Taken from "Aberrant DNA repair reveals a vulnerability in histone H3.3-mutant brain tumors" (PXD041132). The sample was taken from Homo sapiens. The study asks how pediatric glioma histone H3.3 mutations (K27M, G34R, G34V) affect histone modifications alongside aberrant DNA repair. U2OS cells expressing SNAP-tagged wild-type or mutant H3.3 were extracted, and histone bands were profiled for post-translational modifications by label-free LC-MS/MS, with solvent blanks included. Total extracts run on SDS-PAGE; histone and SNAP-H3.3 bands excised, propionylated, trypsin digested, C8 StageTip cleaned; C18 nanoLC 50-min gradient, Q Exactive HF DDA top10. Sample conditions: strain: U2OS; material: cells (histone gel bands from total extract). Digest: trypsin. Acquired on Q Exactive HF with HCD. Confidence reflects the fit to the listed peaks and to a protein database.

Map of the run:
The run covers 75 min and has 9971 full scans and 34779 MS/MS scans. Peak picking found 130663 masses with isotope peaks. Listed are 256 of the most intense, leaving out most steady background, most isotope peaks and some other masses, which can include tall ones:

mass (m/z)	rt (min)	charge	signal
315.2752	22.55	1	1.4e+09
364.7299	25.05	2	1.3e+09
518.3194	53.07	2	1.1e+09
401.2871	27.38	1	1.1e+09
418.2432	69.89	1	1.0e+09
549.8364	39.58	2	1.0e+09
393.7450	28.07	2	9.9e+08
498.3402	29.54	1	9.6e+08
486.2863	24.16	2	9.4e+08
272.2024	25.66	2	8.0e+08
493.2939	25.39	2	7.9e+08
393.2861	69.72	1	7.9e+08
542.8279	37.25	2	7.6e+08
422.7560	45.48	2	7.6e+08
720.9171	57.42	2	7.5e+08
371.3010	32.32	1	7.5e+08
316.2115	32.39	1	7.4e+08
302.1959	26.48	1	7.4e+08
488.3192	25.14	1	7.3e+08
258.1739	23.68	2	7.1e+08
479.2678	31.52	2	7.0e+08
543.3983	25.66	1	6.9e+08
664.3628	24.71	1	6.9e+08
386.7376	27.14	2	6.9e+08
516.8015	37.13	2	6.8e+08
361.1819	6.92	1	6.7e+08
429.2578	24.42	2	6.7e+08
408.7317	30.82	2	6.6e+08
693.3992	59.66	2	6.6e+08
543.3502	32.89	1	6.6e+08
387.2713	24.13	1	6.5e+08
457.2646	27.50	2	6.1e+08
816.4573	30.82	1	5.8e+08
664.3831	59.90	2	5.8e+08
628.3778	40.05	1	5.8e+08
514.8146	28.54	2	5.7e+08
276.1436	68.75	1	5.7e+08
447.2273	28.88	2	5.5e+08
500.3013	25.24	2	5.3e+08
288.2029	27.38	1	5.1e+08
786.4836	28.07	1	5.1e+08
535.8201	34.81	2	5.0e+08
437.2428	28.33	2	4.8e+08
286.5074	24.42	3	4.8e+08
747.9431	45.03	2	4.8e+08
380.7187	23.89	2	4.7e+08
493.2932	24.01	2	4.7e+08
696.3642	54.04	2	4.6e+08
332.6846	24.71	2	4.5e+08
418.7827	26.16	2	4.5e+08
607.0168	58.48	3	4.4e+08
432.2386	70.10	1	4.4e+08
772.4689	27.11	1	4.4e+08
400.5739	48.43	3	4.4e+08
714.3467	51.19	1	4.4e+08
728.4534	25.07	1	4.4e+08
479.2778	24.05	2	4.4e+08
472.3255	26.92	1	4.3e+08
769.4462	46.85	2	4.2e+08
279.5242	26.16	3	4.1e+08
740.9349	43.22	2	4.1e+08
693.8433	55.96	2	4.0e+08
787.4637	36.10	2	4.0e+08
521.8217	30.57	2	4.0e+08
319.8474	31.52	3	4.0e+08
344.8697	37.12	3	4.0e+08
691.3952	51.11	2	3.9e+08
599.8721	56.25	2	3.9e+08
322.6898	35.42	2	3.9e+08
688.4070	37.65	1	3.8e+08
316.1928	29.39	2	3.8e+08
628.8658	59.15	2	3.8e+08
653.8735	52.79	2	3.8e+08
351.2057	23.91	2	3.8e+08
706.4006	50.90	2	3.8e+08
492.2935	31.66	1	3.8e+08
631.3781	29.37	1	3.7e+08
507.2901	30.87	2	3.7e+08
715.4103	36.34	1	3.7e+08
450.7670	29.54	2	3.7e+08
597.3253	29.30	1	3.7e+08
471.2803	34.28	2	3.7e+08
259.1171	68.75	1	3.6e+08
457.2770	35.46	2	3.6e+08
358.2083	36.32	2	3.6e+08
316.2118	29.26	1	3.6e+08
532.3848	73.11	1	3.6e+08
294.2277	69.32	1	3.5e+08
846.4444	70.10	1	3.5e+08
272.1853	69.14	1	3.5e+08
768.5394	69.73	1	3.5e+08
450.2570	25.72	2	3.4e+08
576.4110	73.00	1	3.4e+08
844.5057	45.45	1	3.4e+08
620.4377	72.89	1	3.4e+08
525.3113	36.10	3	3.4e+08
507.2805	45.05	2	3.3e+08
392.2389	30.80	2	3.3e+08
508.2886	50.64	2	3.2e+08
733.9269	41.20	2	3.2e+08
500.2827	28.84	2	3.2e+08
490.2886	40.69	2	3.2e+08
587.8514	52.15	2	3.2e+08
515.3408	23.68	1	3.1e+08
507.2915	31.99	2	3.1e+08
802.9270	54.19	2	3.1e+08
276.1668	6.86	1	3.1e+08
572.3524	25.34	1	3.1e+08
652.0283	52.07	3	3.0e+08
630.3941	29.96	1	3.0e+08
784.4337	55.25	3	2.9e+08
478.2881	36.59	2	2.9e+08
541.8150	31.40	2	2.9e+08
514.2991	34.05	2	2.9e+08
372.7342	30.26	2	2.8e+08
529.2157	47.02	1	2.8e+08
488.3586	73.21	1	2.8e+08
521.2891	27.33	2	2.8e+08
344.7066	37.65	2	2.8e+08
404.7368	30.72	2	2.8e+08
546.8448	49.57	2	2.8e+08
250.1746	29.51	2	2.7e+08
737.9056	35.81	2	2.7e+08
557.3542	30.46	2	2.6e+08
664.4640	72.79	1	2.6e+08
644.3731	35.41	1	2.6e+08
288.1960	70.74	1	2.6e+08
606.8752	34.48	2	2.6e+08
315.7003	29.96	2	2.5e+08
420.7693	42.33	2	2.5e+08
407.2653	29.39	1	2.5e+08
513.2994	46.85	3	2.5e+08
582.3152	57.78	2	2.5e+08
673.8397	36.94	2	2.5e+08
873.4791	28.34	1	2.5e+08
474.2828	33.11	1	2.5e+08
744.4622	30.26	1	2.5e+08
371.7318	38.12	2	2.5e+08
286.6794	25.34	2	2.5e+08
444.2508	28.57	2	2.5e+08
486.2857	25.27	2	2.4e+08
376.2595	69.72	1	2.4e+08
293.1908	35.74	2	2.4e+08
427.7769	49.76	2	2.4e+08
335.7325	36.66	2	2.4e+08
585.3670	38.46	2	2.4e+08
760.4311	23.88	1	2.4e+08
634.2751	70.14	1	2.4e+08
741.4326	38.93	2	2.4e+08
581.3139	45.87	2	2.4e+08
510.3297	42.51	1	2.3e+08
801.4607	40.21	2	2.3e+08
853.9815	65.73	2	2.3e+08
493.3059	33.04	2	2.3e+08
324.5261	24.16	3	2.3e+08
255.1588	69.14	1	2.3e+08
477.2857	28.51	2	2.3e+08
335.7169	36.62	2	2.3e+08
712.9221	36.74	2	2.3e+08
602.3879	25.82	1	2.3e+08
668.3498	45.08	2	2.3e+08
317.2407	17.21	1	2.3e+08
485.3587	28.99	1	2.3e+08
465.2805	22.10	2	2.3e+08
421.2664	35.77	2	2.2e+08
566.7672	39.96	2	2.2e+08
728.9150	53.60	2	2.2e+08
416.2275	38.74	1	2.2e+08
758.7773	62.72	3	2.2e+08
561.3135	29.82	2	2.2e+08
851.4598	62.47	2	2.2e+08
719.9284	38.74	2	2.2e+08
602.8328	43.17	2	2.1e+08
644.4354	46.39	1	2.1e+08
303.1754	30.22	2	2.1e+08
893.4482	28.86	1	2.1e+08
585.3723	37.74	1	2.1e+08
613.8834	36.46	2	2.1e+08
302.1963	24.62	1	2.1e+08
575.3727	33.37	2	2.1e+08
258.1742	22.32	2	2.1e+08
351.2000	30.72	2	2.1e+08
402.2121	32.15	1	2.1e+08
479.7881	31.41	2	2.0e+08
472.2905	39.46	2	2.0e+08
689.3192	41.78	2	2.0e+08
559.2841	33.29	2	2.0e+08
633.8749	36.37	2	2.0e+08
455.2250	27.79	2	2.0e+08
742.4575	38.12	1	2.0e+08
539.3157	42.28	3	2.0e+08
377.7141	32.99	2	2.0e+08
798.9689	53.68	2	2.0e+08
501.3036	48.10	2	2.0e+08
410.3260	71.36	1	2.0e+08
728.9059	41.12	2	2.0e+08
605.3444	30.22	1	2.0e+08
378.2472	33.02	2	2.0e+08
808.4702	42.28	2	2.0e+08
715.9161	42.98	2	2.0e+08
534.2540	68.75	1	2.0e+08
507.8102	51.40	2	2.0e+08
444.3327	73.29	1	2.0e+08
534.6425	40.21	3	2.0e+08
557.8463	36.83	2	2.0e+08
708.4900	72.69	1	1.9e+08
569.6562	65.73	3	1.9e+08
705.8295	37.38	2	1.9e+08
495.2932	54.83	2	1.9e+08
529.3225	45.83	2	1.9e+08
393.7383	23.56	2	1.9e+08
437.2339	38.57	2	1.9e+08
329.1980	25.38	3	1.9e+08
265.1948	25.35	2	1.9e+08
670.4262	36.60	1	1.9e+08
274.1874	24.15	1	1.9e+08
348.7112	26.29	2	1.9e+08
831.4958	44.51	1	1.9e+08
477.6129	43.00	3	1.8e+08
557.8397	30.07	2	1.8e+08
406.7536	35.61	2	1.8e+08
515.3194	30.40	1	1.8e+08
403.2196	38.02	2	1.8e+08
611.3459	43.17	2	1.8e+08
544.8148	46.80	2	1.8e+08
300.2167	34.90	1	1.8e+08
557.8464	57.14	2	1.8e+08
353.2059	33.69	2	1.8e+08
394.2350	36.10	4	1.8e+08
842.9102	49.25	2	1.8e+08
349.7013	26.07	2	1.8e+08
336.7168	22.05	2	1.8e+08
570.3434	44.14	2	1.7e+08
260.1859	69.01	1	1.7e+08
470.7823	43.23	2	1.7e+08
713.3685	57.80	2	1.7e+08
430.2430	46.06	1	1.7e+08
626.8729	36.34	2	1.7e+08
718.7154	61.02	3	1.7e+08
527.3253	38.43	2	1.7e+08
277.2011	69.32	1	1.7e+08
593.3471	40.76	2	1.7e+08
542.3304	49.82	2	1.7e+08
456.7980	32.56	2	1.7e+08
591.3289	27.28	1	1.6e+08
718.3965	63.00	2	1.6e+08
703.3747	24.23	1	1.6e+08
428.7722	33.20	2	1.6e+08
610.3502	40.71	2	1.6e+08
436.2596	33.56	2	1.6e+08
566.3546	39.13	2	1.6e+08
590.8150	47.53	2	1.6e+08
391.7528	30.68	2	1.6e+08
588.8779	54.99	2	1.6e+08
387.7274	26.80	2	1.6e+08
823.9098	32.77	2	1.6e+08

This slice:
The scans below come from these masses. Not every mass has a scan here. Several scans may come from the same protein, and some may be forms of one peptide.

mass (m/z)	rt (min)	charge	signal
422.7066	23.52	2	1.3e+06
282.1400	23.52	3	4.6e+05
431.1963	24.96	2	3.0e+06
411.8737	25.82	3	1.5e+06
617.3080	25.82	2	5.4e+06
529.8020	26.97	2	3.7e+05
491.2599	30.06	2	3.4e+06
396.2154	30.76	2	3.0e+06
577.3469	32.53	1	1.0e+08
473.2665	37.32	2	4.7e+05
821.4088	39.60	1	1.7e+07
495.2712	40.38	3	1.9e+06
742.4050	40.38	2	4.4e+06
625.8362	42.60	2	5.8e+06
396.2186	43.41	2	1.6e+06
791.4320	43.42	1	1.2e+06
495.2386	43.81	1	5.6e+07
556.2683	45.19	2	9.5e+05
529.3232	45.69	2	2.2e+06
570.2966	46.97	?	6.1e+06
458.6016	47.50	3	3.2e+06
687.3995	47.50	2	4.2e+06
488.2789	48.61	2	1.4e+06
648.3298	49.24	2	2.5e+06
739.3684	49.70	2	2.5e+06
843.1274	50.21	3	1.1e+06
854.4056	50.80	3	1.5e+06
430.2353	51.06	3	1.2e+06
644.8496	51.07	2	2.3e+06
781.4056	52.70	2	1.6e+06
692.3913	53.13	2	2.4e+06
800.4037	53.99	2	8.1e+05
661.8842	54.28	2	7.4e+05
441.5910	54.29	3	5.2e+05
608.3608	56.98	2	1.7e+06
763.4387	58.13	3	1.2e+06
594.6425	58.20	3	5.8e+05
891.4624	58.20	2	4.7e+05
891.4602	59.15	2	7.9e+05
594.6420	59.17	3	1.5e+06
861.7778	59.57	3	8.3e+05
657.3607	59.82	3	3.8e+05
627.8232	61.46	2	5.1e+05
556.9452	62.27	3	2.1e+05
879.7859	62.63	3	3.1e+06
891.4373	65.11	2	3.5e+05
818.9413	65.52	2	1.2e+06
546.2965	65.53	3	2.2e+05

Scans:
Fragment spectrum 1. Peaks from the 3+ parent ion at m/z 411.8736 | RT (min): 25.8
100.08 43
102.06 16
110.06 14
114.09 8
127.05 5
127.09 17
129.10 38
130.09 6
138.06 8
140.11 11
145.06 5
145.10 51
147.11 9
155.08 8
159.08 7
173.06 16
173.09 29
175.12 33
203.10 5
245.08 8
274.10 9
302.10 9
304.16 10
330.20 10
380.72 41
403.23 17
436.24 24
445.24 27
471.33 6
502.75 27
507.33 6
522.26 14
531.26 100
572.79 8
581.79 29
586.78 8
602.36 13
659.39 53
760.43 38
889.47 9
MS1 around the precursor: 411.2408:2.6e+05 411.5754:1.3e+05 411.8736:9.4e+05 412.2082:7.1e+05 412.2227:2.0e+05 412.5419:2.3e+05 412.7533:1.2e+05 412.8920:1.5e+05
Peaks accounted for: immonium E (102.06); int. GD-CO (145.06); a2+ (145.10); b2-H2O+ (155.08); int. TG (159.08); int. GD (173.06); b2+ (173.09); y1+ (175.12); int. DE (245.08); int. TGD (274.10); int. GDE (302.10); y2+ (304.16); y6++ (330.20); y7++ (380.72); y3+ (403.23); y8-H2O++ (436.24); y8++ (445.24); y9++ (502.75); y10-H2O++ (522.26); y10++ (531.26); y11-H2O++ (572.79); y11++ (581.79); y5+ (602.36); y6+ (659.39); y7+ (760.43); y8+ (889.47)
Matches:
#1 ATGDETGAKVER, 99%

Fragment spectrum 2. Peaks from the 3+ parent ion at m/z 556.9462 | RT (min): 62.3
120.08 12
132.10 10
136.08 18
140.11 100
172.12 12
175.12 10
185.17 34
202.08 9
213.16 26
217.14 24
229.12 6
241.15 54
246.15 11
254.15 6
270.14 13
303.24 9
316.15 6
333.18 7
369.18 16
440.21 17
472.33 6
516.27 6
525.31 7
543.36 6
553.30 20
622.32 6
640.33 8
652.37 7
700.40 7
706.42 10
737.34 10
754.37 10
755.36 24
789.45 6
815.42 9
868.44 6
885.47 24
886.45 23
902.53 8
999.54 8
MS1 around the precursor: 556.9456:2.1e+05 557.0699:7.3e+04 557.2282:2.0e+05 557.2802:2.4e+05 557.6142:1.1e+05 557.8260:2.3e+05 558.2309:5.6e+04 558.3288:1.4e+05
Peaks accounted for: immonium F (120.08); immonium Y (136.08); y1+ (175.12); a2+ (217.14); y4+ (516.27); y5+ (700.40); y6+ (815.42); y7-H2O+ (868.44); y7+ (886.45); y8+ (999.54)
Matches:
#1 MLFDYLADK[+56.0262]HGFR, 75%

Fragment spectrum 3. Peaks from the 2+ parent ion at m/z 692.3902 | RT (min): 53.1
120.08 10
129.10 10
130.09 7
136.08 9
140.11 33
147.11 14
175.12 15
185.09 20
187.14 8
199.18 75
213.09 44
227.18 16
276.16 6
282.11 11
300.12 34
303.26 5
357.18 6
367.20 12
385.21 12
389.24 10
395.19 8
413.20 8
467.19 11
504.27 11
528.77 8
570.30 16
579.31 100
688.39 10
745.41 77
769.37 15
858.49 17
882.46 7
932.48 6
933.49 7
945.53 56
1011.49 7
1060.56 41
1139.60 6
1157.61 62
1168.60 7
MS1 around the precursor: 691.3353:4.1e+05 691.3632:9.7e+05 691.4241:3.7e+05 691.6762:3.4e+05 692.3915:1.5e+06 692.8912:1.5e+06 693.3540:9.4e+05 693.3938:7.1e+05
Peaks accounted for: y1-H2O+ (129.10); y1-NH3+ (130.09); y1+ (147.11); int. PD-CO (185.09); a2+ (199.18); int. PD (213.09); b2+ (227.18); y2+ (276.16); int. PDS-H2O (282.11); int. PDS (300.12); int. GK[+56.0262]D (357.18); y3+ (389.24); int. IPDS (413.20); y4+ (504.27); y10-H2O++ (570.30); y10++ (579.31); y5+ (688.39); y6+ (745.41); y7+ (858.49); y8+ (945.53); y9+ (1060.56); y10-H2O+ (1139.60); y10+ (1157.61)
Matches:
#1 LIPDSIGK[+56.0262]DIEK, 90%

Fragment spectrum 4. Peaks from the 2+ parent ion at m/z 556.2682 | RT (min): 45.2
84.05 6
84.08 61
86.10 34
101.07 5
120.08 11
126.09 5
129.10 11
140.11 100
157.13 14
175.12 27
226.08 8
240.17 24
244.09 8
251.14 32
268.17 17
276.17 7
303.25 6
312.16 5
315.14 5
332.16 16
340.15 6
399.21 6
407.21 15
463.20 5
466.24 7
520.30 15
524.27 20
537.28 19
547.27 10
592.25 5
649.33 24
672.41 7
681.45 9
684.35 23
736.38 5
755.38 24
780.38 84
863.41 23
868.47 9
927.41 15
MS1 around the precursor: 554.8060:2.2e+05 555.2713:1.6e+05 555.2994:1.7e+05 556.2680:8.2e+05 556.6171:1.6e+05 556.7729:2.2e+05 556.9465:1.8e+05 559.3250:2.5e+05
Peaks accounted for: immonium E-H2O (84.05); immonium L/I (86.10); a1+ (157.13); y1+ (175.12); b2-CH4SO+ (268.17); y2+ (276.17); b2-NH3+ (315.14); b2+ (332.16); b3-CH4SO+ (399.21); y3+ (407.21); b3+ (463.20); y4+ (520.30); precursor-CH4SO++ (524.27); precursor-H2O++ (547.27); b4+ (592.25); y5+ (649.33); y6+ (780.38); y7-CH4SO+ (863.41); y7+ (927.41)
Matches:
#1 K[+56.0262]M[+15.9949]MEIMTR, 80%
#2 [+56.0262]-KM[+15.9949]MEIMTR, 10%

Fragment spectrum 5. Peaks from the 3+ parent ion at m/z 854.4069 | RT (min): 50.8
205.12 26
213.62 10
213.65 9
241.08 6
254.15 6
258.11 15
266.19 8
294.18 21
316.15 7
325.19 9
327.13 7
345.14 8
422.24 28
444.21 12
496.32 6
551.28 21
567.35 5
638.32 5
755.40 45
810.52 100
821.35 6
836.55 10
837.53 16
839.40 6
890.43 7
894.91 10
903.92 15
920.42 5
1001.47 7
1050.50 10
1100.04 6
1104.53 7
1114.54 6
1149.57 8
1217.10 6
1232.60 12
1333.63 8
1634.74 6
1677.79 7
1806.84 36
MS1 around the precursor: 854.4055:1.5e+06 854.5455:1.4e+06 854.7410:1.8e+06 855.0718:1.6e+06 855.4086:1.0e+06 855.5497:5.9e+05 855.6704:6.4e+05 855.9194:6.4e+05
Peaks accounted for: no ion series assigned
Matches: no confident match

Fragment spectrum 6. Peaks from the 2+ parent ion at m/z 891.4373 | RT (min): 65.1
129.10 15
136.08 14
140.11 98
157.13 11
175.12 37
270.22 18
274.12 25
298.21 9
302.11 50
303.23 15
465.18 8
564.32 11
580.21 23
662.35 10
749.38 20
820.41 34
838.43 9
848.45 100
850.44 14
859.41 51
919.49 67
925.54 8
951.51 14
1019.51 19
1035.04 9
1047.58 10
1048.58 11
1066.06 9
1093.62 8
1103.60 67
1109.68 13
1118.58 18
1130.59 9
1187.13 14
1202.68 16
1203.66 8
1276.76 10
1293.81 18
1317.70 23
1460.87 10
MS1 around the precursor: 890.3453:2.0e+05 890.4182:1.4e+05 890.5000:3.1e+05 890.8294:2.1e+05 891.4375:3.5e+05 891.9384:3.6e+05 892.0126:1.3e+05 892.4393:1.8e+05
Peaks accounted for: immonium Y (136.08); y1+ (175.12); a2+ (274.12); b2+ (302.11); b3+ (465.18); b4+ (580.21); y7+ (848.45); y8+ (919.49); y9+ (1103.60); y10+ (1202.68); y11+ (1317.70)
Matches:
#1 DWYDVK[+56.0262]APAMFNIR, 90%

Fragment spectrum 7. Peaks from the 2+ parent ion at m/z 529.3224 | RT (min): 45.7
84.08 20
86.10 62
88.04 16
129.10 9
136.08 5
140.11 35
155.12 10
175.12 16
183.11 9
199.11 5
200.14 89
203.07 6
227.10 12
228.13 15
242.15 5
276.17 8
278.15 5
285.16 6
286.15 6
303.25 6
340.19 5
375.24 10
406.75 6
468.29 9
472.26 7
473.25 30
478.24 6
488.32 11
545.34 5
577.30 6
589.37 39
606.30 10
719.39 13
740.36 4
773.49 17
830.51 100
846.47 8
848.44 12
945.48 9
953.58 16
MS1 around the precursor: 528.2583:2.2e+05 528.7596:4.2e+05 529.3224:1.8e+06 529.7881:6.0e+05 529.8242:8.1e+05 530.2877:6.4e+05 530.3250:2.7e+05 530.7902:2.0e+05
Peaks accounted for: immonium L/I (86.10); y1+ (175.12); a2+ (200.14); b2+ (228.13); int. GK[+56.0262] (242.15); y2+ (276.17); b3+ (285.16); y3+ (375.24); y7-H2O++ (406.75); y4+ (488.32); y5+ (589.37); y6+ (773.49); y7+ (830.51)
Matches:
#1 NIGK[+56.0262]TLVTR, 90%

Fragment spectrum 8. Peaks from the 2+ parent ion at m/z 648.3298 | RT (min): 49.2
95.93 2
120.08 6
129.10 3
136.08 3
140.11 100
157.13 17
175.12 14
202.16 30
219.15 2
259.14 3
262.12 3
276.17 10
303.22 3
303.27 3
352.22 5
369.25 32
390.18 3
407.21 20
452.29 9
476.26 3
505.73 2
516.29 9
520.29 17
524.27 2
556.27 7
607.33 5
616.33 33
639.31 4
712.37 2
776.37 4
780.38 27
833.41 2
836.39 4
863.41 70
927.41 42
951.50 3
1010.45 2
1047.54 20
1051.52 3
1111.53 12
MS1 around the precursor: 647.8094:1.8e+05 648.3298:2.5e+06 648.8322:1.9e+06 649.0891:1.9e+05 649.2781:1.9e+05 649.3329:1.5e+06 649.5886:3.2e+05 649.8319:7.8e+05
Peaks accounted for: a1+ (157.13); y1+ (175.12); y2-NH3+ (259.14); y2+ (276.17); b2-NH3+ (352.22); b2+ (369.25); y3-NH3+ (390.18); y3+ (407.21); b3-CH4SO+ (452.29); b3+ (516.29); y4+ (520.29); y8-CH4SO++ (524.27); y8++ (556.27); precursor-CH4SO++ (616.33); b5-CH4SO+ (712.37); b5+ (776.37); y6+ (780.38); y7-CH4SO+ (863.41); y7+ (927.41); y8-CH4SO+ (1047.54); y8+ (1111.53)
Matches:
#1 K[+56.0262]K[+56.0262]M[+15.9949]MEIMTR, 75%
#2 [+56.0262]-KK[+56.0262]M[+15.9949]MEIMTR, 15%

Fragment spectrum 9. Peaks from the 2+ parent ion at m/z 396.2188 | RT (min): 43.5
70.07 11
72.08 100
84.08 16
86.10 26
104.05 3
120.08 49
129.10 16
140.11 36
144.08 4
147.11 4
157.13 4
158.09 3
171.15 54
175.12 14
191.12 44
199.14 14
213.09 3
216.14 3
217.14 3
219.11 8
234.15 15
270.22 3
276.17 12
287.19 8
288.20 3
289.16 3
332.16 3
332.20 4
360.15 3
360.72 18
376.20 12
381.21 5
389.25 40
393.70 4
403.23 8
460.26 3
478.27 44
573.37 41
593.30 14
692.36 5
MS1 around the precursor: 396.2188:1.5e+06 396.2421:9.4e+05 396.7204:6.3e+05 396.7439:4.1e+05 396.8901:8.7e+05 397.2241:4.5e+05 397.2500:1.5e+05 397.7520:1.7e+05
Peaks accounted for: immonium P (70.07); immonium V (72.08); immonium K-NH3 (84.08); immonium F (120.08); y1-H2O+ (129.10); y1+ (147.11); a2+ (171.15); b2+ (199.14); int. DP (213.09); y2-H2O+ (216.14); y2+ (234.15); int. PFS (332.16); y3+ (381.21); y4-H2O+ (460.26); y4+ (478.27); y5+ (593.30); y6+ (692.36)
Matches:
#1 VVDPFSK, 99%

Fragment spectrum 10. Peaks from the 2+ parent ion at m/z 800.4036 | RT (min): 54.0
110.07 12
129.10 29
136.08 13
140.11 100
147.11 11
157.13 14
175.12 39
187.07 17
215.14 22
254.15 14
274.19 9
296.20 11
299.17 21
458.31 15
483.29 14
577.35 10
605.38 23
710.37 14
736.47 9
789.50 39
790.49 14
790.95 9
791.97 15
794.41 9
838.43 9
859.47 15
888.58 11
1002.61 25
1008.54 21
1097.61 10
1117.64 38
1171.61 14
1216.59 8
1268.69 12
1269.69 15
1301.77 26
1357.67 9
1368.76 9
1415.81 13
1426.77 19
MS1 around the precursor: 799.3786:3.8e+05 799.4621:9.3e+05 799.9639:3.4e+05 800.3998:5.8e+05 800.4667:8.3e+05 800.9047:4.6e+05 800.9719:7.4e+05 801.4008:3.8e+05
Peaks accounted for: y1-H2O+ (129.10); immonium Y (136.08); y1+ (147.11); a2+ (215.14); y6+ (710.37); y7+ (838.43); y9+ (1008.54); y10+ (1171.61); y12+ (1357.67)
Matches:
#1 ELGEYGLQAYTEVK, 85%

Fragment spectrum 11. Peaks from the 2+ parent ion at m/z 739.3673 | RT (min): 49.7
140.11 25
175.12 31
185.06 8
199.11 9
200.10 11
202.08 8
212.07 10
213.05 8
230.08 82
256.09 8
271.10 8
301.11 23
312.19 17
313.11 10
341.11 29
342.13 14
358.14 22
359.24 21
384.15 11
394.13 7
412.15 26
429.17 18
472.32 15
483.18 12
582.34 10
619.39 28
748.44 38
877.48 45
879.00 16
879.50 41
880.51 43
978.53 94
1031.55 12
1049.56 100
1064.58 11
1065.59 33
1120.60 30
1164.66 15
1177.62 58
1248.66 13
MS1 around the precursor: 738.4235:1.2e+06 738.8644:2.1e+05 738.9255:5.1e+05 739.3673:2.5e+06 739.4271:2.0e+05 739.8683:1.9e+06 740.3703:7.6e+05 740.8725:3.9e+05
Peaks accounted for: y1+ (175.12); int. AGA (200.10); a2+ (202.08); b2-H2O+ (212.07); b2-NH3+ (213.05); b2+ (230.08); b3+ (301.11); b4-NH3+ (341.11); b4+ (358.14); y2+ (359.24); b5-NH3+ (412.15); b5+ (429.17); y3+ (472.32); b6-NH3+ (483.18); y4+ (619.39); y5+ (748.44); y6+ (877.48); y7+ (978.53); y8-H2O+ (1031.55); y8+ (1049.56); y9+ (1120.60); y10+ (1177.62); y11+ (1248.66)
Matches:
#1 DNAGAATEEFIK[+56.0262]R, 90%

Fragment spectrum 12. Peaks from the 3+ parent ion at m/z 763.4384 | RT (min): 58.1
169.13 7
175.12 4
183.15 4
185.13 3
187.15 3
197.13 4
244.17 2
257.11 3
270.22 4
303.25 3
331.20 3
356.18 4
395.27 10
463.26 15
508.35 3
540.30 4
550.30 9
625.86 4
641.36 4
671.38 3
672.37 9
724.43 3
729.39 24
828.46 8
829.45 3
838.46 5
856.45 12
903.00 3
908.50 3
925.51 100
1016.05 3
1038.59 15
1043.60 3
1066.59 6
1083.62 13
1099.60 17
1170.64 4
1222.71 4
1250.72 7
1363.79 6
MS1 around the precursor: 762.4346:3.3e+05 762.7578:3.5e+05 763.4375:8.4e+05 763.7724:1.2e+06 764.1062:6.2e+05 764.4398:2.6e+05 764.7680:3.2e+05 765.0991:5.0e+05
Peaks accounted for: int. PV-CO (169.13); y1+ (175.12); int. PV (197.13); int. PIK[+56.0262] (395.27); y9++ (463.26); int. PIK[+56.0262]I (508.35); b12++ (625.86); b6+ (641.36); y6+ (672.37); y7+ (729.39); y8+ (828.46); b9+ (856.45); y9+ (925.51); y10+ (1038.59); y20-NH3++ (1043.60); b11+ (1066.59); y11+ (1222.71); b12+ (1250.72); b13+ (1363.79)
Matches:
#1 GQKVLDSGAPIK[+56.0262]IPVGPETLGR, 40%

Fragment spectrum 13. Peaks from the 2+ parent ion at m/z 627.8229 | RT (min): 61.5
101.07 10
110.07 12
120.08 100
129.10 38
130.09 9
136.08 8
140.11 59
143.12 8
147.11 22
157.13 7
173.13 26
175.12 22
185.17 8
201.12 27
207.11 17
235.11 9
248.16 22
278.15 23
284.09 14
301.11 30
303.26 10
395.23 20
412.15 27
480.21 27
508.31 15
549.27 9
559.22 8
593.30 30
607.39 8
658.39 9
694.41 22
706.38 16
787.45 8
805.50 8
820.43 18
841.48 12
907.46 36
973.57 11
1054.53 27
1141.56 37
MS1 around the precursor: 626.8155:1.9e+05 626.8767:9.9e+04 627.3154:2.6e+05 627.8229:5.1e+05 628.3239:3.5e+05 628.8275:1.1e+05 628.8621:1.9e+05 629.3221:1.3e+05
Peaks accounted for: immonium F (120.08); y1-H2O+ (129.10); y1-NH3+ (130.09); y1+ (147.11); a2+ (173.13); b2+ (201.12); int. SF-CO (207.11); int. SF (235.11); y2+ (278.15); y4+ (480.21); b5+ (549.27); y5+ (593.30); y6+ (706.38); y7+ (820.43); y8+ (907.46); y9+ (1054.53); y10+ (1141.56)
Matches:
#1 ISFSNIISDMK, 99%

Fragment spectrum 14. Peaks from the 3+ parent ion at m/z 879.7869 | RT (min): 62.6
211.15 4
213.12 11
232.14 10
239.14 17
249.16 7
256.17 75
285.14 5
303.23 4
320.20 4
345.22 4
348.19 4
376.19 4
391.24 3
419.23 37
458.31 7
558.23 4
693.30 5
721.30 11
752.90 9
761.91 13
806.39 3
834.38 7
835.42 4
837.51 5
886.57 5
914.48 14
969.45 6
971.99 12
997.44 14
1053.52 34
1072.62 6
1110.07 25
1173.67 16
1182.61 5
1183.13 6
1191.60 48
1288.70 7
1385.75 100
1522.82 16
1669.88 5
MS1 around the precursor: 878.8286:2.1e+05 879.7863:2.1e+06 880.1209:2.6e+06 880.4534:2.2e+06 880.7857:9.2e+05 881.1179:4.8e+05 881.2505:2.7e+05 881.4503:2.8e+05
Peaks accounted for: y2+ (232.14); b2-NH3+ (239.14); b2+ (256.17); int. FH (285.14); y3+ (345.22); b5++ (348.19); a3+ (391.24); b3+ (419.23); y4+ (458.31); y13-H2O++ (752.90); y13++ (761.91); y7+ (886.57); y16++ (914.48); y17++ (971.99); y18++ (1053.52); y9+ (1072.62); y19++ (1110.07); y10+ (1173.67); y20++ (1191.60); y11+ (1288.70); y12+ (1385.75); y13+ (1522.82); y14+ (1669.88)
Matches:
#1 AK[+56.0262]YIYDSAFHPDTGEK[+56.0262]MILIGR, 90%

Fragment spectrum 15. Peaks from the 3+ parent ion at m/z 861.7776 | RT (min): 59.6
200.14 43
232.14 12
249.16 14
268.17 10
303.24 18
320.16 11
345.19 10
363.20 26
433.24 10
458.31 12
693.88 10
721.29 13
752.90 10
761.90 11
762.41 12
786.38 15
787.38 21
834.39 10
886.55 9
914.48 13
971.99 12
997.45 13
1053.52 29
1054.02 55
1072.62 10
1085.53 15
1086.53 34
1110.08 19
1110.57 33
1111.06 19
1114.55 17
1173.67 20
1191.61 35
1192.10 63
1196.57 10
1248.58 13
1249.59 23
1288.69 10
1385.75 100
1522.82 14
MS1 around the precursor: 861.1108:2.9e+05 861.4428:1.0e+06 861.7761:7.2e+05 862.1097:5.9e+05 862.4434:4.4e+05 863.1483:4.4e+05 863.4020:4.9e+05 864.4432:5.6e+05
Peaks accounted for: b2+ (200.14); y2+ (232.14); b3-H2O+ (345.19); b3+ (363.20); y4+ (458.31); y13-H2O++ (752.90); y13++ (761.90); y13++ isotope (762.41); y7+ (886.55); y16++ (914.48); y17++ (971.99); b17-NH3++ (997.45); y18++ (1053.52); y18++ isotope (1054.02); y9+ (1072.62); y19++ (1110.08); y10+ (1173.67); y20++ (1191.61); y20++ isotope (1192.10); b10+ (1196.57); y11+ (1288.69); y12+ (1385.75); y13+ (1522.82)
Matches:
#1 AKYIYDSAFHPDTGEK[+56.0262]MILIGR picked at isotope +2, 90%

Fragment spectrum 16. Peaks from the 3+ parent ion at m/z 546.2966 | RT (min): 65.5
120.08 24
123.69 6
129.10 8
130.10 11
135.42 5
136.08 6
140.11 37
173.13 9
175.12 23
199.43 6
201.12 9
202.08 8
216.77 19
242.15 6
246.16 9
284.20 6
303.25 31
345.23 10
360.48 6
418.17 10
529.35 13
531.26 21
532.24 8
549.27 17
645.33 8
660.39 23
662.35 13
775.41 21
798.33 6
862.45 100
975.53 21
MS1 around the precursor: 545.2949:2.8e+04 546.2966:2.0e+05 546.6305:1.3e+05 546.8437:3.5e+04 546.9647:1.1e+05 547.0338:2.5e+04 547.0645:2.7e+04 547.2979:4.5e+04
Compared with scan 13, the neutral mass is about 382.24 Da heavier. Shared peaks include that scan's b2+ and b5+. Moved by the same mass: that scan's y1+ to 529.35 (y4+ here), y2+ to 660.39 (y5+ here), y4+ to 862.45 (y7+ here), y5+ to 975.53 (y8+ here).
Peaks accounted for: immonium F (120.08); a2+ (173.13); y1+ (175.12); b2+ (201.12); int. SN (202.08); y2+ (246.16); int. K[+56.0262]V (284.20); y3+ (345.23); y4+ (529.35); b5-H2O+ (531.26); b5-NH3+ (532.24); b5+ (549.27); b6-NH3+ (645.33); y5+ (660.39); b6+ (662.35); y6+ (775.41); y7+ (862.45); y8+ (975.53)
Matches:
#1 ISFSNIISDMK[+56.0262]VAR, 90%

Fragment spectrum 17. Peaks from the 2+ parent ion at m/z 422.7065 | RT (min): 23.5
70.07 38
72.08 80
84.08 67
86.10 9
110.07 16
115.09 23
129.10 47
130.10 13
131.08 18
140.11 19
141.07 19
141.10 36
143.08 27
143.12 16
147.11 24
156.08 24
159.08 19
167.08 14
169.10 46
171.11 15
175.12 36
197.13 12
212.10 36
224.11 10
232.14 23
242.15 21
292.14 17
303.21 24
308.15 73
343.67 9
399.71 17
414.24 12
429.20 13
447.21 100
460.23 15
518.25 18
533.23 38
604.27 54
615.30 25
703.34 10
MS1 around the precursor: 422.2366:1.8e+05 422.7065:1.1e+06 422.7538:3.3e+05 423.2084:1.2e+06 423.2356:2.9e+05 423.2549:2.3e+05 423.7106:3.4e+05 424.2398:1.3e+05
Peaks accounted for: immonium P (70.07); immonium H (110.07); a2+ (131.08); b2-H2O+ (141.07); y1+ (156.08); b2+ (159.08); b3-H2O+ (212.10); y4++ (224.11); int. PGH (292.14); y6++ (308.15); y7++ (343.67); y4-H2O+ (429.20); y4+ (447.21); int. PAPGH (460.23); y5+ (518.25); y6+ (615.30)
Matches:
#1 ASAPAPGHH, 98%
Apparently also in the isolation window: AAVAGEDGR (2+), giving b2+ (143.08); y1+ (175.12); y2+ (232.14); b3+ (242.15); y5+ (533.23); y6+ (604.27); y7+ (703.34)

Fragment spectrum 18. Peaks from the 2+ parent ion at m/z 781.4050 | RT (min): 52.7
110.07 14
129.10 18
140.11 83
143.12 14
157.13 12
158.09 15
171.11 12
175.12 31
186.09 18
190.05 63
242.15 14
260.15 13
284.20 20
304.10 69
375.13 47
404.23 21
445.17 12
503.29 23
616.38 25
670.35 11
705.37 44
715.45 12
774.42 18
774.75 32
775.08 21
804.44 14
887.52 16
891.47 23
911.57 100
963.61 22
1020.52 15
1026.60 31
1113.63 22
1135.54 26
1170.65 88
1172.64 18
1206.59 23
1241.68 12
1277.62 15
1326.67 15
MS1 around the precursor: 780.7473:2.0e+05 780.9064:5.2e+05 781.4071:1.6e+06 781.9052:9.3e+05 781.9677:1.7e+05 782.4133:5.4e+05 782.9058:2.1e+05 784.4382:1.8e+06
Peaks accounted for: a2+ (143.12); y1-NH3+ (158.09); b2+ (171.11); y1+ (175.12); b3+ (284.20); b7+ (670.35); y6+ (705.37); y7+ (804.44); y8+ (891.47); y9+ (1020.52); y10+ (1135.54); y11+ (1206.59); y12+ (1277.62)
Matches:
#1 GILAADESVGSMAK[+56.0262]R picked at isotope +1, 90%

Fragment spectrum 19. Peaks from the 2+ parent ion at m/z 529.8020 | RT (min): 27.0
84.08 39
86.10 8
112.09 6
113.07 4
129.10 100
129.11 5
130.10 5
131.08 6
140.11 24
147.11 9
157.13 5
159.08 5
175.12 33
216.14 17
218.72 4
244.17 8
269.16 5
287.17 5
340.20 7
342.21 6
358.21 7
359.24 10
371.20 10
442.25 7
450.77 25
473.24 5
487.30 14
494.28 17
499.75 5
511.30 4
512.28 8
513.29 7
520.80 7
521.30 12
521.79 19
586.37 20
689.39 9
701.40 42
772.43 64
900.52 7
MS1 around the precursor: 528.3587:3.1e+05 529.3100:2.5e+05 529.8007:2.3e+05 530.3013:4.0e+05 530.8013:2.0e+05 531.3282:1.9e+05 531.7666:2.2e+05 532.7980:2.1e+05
Peaks accounted for: immonium K-NH3 (84.08); immonium R-NH3 (112.09); immonium R (129.11); a2+ (131.08); b2+ (159.08); y1+ (175.12); int. SK (216.14); b3-H2O+ (269.16); b3+ (287.17); b4-H2O+ (340.20); y2-NH3+ (342.21); b4+ (358.21); y2+ (359.24); y7-NH3++ (442.25); y7++ (450.77); b5+ (473.24); y3+ (487.30); y8++ (494.28); precursor-H2O++ (520.80); y4+ (586.37); y5+ (701.40); y6+ (772.43); y7+ (900.52)
Matches:
#1 ASKADVQK[+56.0262]R, 90%

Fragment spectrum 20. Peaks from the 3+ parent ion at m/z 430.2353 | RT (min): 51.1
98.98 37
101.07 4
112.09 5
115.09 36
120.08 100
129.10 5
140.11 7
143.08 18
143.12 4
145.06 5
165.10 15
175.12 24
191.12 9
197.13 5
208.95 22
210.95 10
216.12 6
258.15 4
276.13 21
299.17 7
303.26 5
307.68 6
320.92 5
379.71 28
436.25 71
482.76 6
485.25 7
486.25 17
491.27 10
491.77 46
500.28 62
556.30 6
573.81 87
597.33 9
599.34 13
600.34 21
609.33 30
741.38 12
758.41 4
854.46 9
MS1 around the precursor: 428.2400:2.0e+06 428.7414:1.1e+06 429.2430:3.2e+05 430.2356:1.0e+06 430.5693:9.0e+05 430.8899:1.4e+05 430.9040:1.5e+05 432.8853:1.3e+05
Peaks accounted for: immonium Q (101.07); immonium R-NH3 (112.09); a2+ (115.09); immonium F (120.08); b2+ (143.08); int. GS (145.06); y1+ (175.12); int. LGS (258.15); int. FQ (276.13); y4-NH3++ (299.17); y4++ (307.68); y6++ (379.71); y7++ (436.25); y8-H2O++ (491.27); y8-NH3++ (491.77); y8++ (500.28); y9++ (573.81); y4-NH3+ (597.33); y10++ (609.33); y6-NH3+ (741.38); y6+ (758.41); y7-NH3+ (854.46)
Matches:
#1 AAFQLGSPWRR, 99%

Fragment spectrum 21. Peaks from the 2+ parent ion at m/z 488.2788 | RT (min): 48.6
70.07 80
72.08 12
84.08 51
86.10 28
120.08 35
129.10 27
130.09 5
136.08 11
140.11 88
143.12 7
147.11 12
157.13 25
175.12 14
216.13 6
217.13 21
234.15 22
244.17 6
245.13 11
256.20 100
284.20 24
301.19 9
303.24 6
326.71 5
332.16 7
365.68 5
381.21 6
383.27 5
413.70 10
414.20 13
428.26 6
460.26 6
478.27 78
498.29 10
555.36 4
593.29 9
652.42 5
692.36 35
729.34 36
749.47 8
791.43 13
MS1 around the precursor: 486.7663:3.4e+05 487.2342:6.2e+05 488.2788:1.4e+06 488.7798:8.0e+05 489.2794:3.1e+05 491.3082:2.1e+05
Relative to scan 9, the neutral mass is about 184.12 Da heavier. Shared peaks include scan 9's y1+, y2+, y3+, y4+, y5+ and y6+. Shifted by that mass: scan 9's b2+ to 383.27 (b3+ here).
Peaks accounted for: immonium P (70.07); immonium V (72.08); immonium K-NH3 (84.08); immonium F (120.08); y1-H2O+ (129.10); y1-NH3+ (130.09); y1+ (147.11); a1+ (157.13); y2-H2O+ (216.13); int. PF-CO (217.13); y2+ (234.15); int. PF (245.13); a2+ (256.20); b2+ (284.20); int. PFS (332.16); y3+ (381.21); b3+ (383.27); y4-H2O+ (460.26); y4+ (478.27); b4+ (498.29); y5+ (593.29); y6+ (692.36); y7+ (791.43)
Matches:
#1 K[+56.0262]VVDPFSK, 90%

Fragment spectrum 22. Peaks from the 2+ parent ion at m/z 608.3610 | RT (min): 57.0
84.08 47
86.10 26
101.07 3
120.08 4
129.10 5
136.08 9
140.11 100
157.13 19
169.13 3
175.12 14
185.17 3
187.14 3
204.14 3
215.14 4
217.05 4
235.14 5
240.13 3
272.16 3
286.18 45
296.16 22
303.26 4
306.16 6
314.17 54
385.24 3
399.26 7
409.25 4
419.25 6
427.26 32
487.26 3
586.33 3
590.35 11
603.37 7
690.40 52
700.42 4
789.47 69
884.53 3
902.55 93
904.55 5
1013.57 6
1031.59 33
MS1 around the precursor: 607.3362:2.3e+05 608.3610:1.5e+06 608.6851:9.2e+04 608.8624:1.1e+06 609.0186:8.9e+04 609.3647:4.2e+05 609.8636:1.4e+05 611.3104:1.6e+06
Peaks accounted for: immonium L/I (86.10); a1+ (157.13); y1+ (175.12); int. SK[+56.0262] (272.16); a2+ (286.18); b2-H2O+ (296.16); y2+ (306.16); b2+ (314.17); int. SK[+56.0262]L (385.24); a3+ (399.26); b3-H2O+ (409.25); y3+ (419.25); b3+ (427.26); y4+ (603.37); y5+ (690.40); y6+ (789.47); y7+ (902.55); y8+ (1031.59)
Matches:
#1 K[+56.0262]EIVSK[+56.0262]LMR, 90%

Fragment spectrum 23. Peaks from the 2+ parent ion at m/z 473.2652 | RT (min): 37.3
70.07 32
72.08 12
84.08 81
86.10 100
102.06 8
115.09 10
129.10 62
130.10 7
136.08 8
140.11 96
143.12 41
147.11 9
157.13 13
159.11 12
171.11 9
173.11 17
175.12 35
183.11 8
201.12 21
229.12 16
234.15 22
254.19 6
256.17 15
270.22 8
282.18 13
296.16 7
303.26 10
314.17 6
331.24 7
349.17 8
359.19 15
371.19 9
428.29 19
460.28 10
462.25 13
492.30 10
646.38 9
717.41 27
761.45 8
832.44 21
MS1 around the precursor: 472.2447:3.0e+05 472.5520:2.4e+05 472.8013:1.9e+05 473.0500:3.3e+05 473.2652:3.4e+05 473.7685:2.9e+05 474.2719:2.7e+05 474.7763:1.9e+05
Peaks accounted for: immonium K-NH3 (84.08); immonium L/I (86.10); y1-H2O+ (129.10); y1+ (147.11); a2+ (201.12); b2+ (229.12); y2+ (234.15); y3+ (349.17); int. DAK[+56.0262] (371.19); y4+ (462.25); y5+ (646.38); y6+ (717.41); y7+ (832.44)
Matches:
#1 LDAK[+56.0262]IDSK, 90%

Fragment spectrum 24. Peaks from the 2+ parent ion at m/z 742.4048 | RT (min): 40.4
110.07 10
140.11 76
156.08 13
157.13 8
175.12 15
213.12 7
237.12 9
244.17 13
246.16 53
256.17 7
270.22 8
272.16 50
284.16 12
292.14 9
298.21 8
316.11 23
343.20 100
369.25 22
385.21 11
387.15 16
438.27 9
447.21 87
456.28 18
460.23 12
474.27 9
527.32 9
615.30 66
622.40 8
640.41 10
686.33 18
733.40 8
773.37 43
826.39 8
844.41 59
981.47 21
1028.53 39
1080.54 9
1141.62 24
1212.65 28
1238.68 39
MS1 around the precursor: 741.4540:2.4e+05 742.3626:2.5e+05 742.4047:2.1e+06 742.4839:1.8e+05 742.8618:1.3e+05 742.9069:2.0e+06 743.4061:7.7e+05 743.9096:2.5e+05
Relative to scan 17, this peptide measures about 639.40 Da heavier. Shared peaks include that scan's y1+, y4+ and y6+.
Peaks accounted for: immonium H (110.07); y1+ (156.08); a2+ (244.17); int. K[+56.0262]A (256.17); int. LK[+56.0262]-CO (270.22); b2+ (272.16); int. PGH (292.14); int. LK[+56.0262] (298.21); b3+ (343.20); int. K[+56.0262]AL (369.25); b4-H2O+ (438.27); y4+ (447.21); b4+ (456.28); int. PAPGH (460.23); y6+ (615.30); b5-H2O+ (622.40); b5+ (640.41); y7+ (686.33); precursor-H2O++ (733.40); y8+ (773.37); y9-H2O+ (826.39); y9+ (844.41); y10+ (1028.53); y11+ (1141.62); y12+ (1212.65)
Matches:
#1 SK[+56.0262]ALK[+56.0262]ASAPAPGHH, 90%

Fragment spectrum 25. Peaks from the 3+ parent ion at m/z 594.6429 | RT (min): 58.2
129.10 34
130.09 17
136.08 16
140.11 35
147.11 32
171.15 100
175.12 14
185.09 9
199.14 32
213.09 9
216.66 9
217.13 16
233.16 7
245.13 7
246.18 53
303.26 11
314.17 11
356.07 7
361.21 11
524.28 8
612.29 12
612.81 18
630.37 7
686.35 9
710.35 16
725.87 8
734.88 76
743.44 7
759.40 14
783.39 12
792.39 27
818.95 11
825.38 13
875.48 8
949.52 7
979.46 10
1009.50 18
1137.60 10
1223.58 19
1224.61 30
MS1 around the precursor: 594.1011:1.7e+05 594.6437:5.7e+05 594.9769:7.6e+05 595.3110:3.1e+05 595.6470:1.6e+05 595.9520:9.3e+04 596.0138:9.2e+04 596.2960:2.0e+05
Peaks accounted for: y1-H2O+ (129.10); y1-NH3+ (130.09); immonium Y (136.08); y1+ (147.11); a2+ (171.15); int. DP-CO (185.09); b2+ (199.14); int. DP (213.09); int. PF-CO (217.13); int. PF (245.13); y2+ (246.18); b3+ (314.17); y3+ (361.21); y4+ (524.28); y10++ (686.35); y5+ (710.35); y11-H2O++ (725.87); y11++ (734.88); int. PFSKK[+56.0262]D (759.40); y12-H2O++ (783.39); y12++ (792.39); y6+ (825.38); y7+ (1009.50); y8+ (1137.60)
Matches:
#1 VVDPFSKK[+56.0262]DWYDVK, 90%

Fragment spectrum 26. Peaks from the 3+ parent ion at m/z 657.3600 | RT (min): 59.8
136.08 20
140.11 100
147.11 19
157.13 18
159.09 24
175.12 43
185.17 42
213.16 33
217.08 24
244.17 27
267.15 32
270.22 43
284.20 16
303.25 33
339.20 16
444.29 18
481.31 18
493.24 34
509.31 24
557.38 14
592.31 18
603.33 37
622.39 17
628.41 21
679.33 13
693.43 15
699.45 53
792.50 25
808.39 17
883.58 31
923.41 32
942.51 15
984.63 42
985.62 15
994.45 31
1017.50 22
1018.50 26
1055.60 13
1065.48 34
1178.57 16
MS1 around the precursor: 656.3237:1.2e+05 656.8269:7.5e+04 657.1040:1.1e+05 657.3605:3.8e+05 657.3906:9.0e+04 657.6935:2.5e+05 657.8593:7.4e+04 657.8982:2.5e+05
Peaks accounted for: y1+ (147.11); a2+ (185.17); b2+ (213.16); b3+ (284.20); int. PGK[+56.0262] (339.20); b9-H2O++ (444.29); y5+ (493.24); int. PGK[+56.0262]GI (509.31); y6+ (592.31); b6+ (622.39); b8+ (792.50); y8+ (808.39); y9+ (923.41); y10+ (994.45); y11+ (1065.48); y12+ (1178.57)
Matches:
#1 IVAPGK[+56.0262]GILAADESVGSMAK, 90%

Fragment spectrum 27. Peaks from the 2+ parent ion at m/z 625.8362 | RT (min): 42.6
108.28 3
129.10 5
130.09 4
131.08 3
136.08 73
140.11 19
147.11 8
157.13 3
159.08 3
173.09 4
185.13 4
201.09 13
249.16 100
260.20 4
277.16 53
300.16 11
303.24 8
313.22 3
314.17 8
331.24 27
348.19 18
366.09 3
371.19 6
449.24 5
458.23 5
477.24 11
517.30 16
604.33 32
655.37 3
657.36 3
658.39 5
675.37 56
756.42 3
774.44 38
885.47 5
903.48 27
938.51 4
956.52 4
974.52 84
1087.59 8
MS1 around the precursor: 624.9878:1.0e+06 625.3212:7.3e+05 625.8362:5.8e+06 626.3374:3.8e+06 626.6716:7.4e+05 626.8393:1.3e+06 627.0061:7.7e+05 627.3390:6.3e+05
Peaks accounted for: y1-H2O+ (129.10); y1-NH3+ (130.09); int. AS-CO (131.08); immonium Y (136.08); y1+ (147.11); int. LA-CO (157.13); int. AS (159.08); int. AE-CO (173.09); int. LA (185.13); int. AE (201.09); a2+ (249.16); b2+ (277.16); int. AEV (300.16); y2-H2O+ (313.22); int. EK[+56.0262] (314.17); y2+ (331.24); b3+ (348.19); int. GEK[+56.0262] (371.19); a4+ (449.24); int. SGEK[+56.0262] (458.23); b4+ (477.24); y4+ (517.30); y5+ (604.33); y6-H2O+ (657.36); y6+ (675.37); y7-H2O+ (756.42); y7+ (774.44); y8-H2O+ (885.47); y8+ (903.48); y9+ (974.52); y10+ (1087.59)
Matches:
#1 YLAEVASGEK[+56.0262]K, 90%

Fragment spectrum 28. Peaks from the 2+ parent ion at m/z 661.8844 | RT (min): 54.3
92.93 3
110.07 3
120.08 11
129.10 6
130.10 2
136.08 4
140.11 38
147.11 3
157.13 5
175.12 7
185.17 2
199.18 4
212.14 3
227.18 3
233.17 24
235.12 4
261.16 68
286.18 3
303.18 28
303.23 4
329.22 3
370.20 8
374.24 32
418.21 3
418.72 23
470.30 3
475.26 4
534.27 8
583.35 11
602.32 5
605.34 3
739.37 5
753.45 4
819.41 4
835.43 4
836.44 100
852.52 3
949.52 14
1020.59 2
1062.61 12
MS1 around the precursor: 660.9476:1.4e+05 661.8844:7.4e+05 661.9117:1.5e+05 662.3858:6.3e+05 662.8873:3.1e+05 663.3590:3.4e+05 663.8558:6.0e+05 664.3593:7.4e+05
Peaks accounted for: immonium H (110.07); immonium F (120.08); y1+ (175.12); int. LL-CO (199.18); int. LL (227.18); a2+ (233.17); int. PH (235.12); b2+ (261.16); y2+ (303.18); y5++ (370.20); b3+ (374.24); y3+ (418.21); y6++ (418.72); y7++ (475.26); int. PHK[+56.0262]D (534.27); y4+ (602.32); y9++ (605.34); y6-NH3+ (819.41); y6+ (836.44); y7+ (949.52); b8+ (1020.59); y8+ (1062.61)
Matches:
#1 LFLLPHK[+56.0262]DQR, 90%

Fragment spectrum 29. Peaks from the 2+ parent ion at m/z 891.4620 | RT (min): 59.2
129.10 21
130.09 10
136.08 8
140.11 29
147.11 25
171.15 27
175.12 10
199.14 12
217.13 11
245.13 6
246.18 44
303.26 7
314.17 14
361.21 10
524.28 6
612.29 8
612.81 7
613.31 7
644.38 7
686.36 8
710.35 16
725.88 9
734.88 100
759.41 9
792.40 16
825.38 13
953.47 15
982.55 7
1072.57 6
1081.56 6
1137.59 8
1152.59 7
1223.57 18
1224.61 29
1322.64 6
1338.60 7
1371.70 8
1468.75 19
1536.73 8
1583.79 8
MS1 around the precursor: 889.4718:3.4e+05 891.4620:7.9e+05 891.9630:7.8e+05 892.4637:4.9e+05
Same neutral mass as scan 25, at another charge. A modification may sit on another residue here, which would move the fragments between the two sites. Shared peaks include that scan's y3+, y4+, y5+, y6+, y8+, y10++, y11++ and y12++.
Peaks accounted for: y1-H2O+ (129.10); y1-NH3+ (130.09); immonium Y (136.08); y1+ (147.11); a2+ (171.15); b2+ (199.14); int. PF-CO (217.13); int. PF (245.13); y2+ (246.18); b3+ (314.17); y3+ (361.21); y4+ (524.28); int. PFSK[+56.0262]K (644.38); y10++ (686.36); y5+ (710.35); y11-H2O++ (725.88); y11++ (734.88); int. PFSK[+56.0262]KD (759.41); y12++ (792.40); y6+ (825.38); y7+ (953.47); b9+ (1072.57); y8+ (1137.59); y9+ (1224.61); y10+ (1371.70); y11+ (1468.75); b12+ (1536.73); y12+ (1583.79)
Matches:
#1 VVDPFSK[+56.0262]KDWYDVK, 85%

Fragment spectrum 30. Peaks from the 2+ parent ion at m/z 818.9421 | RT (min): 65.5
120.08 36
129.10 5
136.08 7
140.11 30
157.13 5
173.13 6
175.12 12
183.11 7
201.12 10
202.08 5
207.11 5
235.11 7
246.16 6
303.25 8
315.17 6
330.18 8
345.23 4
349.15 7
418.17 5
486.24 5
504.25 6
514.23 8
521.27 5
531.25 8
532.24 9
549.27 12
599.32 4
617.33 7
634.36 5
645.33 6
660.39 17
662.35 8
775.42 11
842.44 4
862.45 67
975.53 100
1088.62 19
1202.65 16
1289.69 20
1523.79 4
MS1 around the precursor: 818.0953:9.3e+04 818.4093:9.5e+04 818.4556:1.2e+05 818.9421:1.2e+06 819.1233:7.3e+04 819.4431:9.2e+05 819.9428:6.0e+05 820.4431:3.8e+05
The same neutral mass as scan 16, in a different charge state and at about the same time. Shared peaks include that scan's b6+, y1+, y2+, y3+, y5+, y6+, y7+ and y8+.
Peaks accounted for: immonium F (120.08); a2+ (173.13); y1+ (175.12); b2-H2O+ (183.11); b2+ (201.12); int. SN (202.08); int. SF-CO (207.11); int. SF (235.11); y2+ (246.16); int. SNI (315.17); b3-H2O+ (330.18); y3+ (345.23); int. FSN (349.15); a5+ (521.27); b5-H2O+ (531.25); b5-NH3+ (532.24); b5+ (549.27); a6+ (634.36); b6-NH3+ (645.33); y5+ (660.39); b6+ (662.35); y6+ (775.42); y7+ (862.45); y8+ (975.53); y9+ (1088.62); y10+ (1202.65); y11+ (1289.69); y13+ (1523.79)
Matches:
#1 ISFSNIISDMK[+56.0262]VAR, 90%

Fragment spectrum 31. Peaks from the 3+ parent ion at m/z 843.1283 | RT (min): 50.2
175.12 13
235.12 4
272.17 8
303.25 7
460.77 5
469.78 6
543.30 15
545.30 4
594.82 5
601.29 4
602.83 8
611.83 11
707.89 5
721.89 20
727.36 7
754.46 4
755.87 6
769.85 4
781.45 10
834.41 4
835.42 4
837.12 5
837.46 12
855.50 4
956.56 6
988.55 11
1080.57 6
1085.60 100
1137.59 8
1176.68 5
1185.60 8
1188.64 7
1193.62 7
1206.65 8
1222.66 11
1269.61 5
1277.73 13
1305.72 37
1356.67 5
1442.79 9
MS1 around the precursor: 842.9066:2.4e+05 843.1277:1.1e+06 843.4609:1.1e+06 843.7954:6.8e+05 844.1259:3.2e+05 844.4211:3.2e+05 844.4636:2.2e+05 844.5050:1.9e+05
Peaks accounted for: y1+ (175.12); int. HP (235.12); b9-H2O++ (469.78); y10++ (543.30); b11-H2O++ (594.82); y11-H2O++ (602.83); y11++ (611.83); b13++ (721.89); b7+ (754.46); precursor-H2O+++ (837.12); precursor-NH3+++ (837.46); b8+ (855.50); b9+ (956.56); y9+ (988.55); y10+ (1085.60); b11-H2O+ (1188.64); b11+ (1206.65); y11+ (1222.66); a12+ (1277.73); b12+ (1305.72); b13+ (1442.79)
Matches:
#1 RLK[+56.0262]GSGVTTYSVHPGTVQSELVR, 35%

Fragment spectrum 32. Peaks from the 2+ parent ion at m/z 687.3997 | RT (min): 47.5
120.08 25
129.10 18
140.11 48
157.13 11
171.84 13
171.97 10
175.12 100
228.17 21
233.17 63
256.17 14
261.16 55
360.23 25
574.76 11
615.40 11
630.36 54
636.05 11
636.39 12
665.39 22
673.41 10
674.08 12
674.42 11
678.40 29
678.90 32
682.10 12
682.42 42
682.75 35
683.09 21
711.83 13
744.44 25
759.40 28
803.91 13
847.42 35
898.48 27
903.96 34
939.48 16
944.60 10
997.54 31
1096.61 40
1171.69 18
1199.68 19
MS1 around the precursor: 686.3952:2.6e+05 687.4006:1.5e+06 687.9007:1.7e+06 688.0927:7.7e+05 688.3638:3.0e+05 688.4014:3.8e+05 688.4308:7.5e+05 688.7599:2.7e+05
Peaks accounted for: immonium F (120.08); y1+ (175.12); a2+ (233.17); b2+ (261.16); b3+ (360.23); b5+ (615.40); y6+ (630.36); precursor-H2O++ (678.40); precursor-H2O++ isotope (678.90); b6+ (744.44); y7+ (759.40); y8-NH3+ (898.48); y9-NH3+ (997.54); y10-NH3+ (1096.61); a11+ (1171.69); b11+ (1199.68)
Matches:
#1 FIVVREPSGTLR, 90%

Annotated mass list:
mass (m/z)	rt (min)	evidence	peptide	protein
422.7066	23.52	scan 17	ASAPAPGHH	ATP5MJ
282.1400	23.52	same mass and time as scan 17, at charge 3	ASAPAPGHH	ATP5MJ
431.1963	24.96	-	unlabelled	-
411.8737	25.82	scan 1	ATGDETGAKVER	RPS3A
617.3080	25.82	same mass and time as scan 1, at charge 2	ATGDETGAKVER	RPS3A
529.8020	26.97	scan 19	ASKADVQK[+56.0262]R	AARS1
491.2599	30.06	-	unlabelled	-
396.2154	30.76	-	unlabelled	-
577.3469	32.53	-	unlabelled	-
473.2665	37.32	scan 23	LDAK[+56.0262]IDSK	EIF3E
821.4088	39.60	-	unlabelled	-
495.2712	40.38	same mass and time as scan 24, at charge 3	SK[+56.0262]ALK[+56.0262]ASAPAPGHH	ATP5MJ
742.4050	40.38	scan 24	SK[+56.0262]ALK[+56.0262]ASAPAPGHH	ATP5MJ
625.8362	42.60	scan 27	YLAEVASGEK[+56.0262]K	YWHAH
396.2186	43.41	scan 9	VVDPFSK	RPS3A
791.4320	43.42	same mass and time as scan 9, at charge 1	VVDPFSK	RPS3A
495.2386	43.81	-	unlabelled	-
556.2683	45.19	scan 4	K[+56.0262]M[+15.9949]MEIMTR (site uncertain)	RPS3A
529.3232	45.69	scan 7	NIGK[+56.0262]TLVTR	RPS3A
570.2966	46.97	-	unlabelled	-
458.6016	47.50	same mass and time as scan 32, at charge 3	FIVVREPSGTLR	MRPS22
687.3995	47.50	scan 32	FIVVREPSGTLR	MRPS22
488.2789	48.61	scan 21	K[+56.0262]VVDPFSK	RPS3A
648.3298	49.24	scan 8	K[+56.0262]K[+56.0262]M[+15.9949]MEIMTR (site uncertain)	RPS3A
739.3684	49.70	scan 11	DNAGAATEEFIK[+56.0262]R	ALDOC
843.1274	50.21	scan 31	RLK[+56.0262]GSGVTTYSVHPGTVQSELVR (only a guess)	RDH11, if the peptide is right
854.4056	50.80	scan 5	unlabelled	-
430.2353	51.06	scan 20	AAFQLGSPWRR	ALDH2
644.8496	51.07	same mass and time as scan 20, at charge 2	AAFQLGSPWRR	ALDH2
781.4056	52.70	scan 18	GILAADESVGSMAK[+56.0262]R picked at isotope +1	ALDOC
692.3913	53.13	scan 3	LIPDSIGK[+56.0262]DIEK	RPS3A
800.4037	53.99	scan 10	ELGEYGLQAYTEVK	ALDH2
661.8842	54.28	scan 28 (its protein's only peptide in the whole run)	LFLLPHK[+56.0262]DQR	SSRP1 (rests on one peptide)
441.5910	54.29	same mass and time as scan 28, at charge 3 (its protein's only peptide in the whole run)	LFLLPHK[+56.0262]DQR	SSRP1 (rests on one peptide)
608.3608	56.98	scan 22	K[+56.0262]EIVSK[+56.0262]LMR	TRMT5
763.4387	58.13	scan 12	GQKVLDSGAPIK[+56.0262]IPVGPETLGR (only a guess)	ATP5F1B, if the peptide is right
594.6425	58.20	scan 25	VVDPFSKK[+56.0262]DWYDVK	RPS3A
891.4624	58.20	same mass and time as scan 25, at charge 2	VVDPFSKK[+56.0262]DWYDVK	RPS3A
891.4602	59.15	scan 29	VVDPFSK[+56.0262]KDWYDVK	RPS3A
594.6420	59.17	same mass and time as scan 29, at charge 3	VVDPFSK[+56.0262]KDWYDVK	RPS3A
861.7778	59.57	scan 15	AKYIYDSAFHPDTGEK[+56.0262]MILIGR picked at isotope +2	SFXN1
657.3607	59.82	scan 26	IVAPGK[+56.0262]GILAADESVGSMAK	ALDOC
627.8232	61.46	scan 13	ISFSNIISDMK	MRPS31
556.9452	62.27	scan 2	MLFDYLADK[+56.0262]HGFR (uncertain)	EIF3E, if the peptide is right
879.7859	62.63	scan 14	AK[+56.0262]YIYDSAFHPDTGEK[+56.0262]MILIGR	SFXN1
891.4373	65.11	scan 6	DWYDVK[+56.0262]APAMFNIR	RPS3A
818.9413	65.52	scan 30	ISFSNIISDMK[+56.0262]VAR	MRPS31
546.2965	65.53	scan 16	ISFSNIISDMK[+56.0262]VAR	MRPS31

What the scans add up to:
- Scans 1, 3, 4, 6, 7, 8, 9, 21, 25 and 29: 9 peptides of Small ribosomal subunit protein eS1 (RPS3A, P61247). These scans cover residues 20-51, 166-174, 188-199 and 241-252 of its 264 residues.
- Scans 10 and 20: 2 peptides of Aldehyde dehydrogenase, mitochondrial (ALDH2, P05091). These scans cover residues 85-95 and 493-506 of its 517 residues.
- Scans 11, 18 and 26: 3 peptides of Fructose-bisphosphate aldolase C (ALDOC, P09972). These scans cover residues 23-43 and 319-331 of its 364 residues.
- Scans 13, 16 and 30: 2 peptides of Small ribosomal subunit protein mS31 (MRPS31, Q92665). These scans cover residues 199-212 of its 395 residues.
- Scans 17 and 24: 2 peptides of ATP synthase F(0) complex subunit j, mitochondrial (ATP5MJ, P56378). These scans cover residues 45-58 of its 58 residues.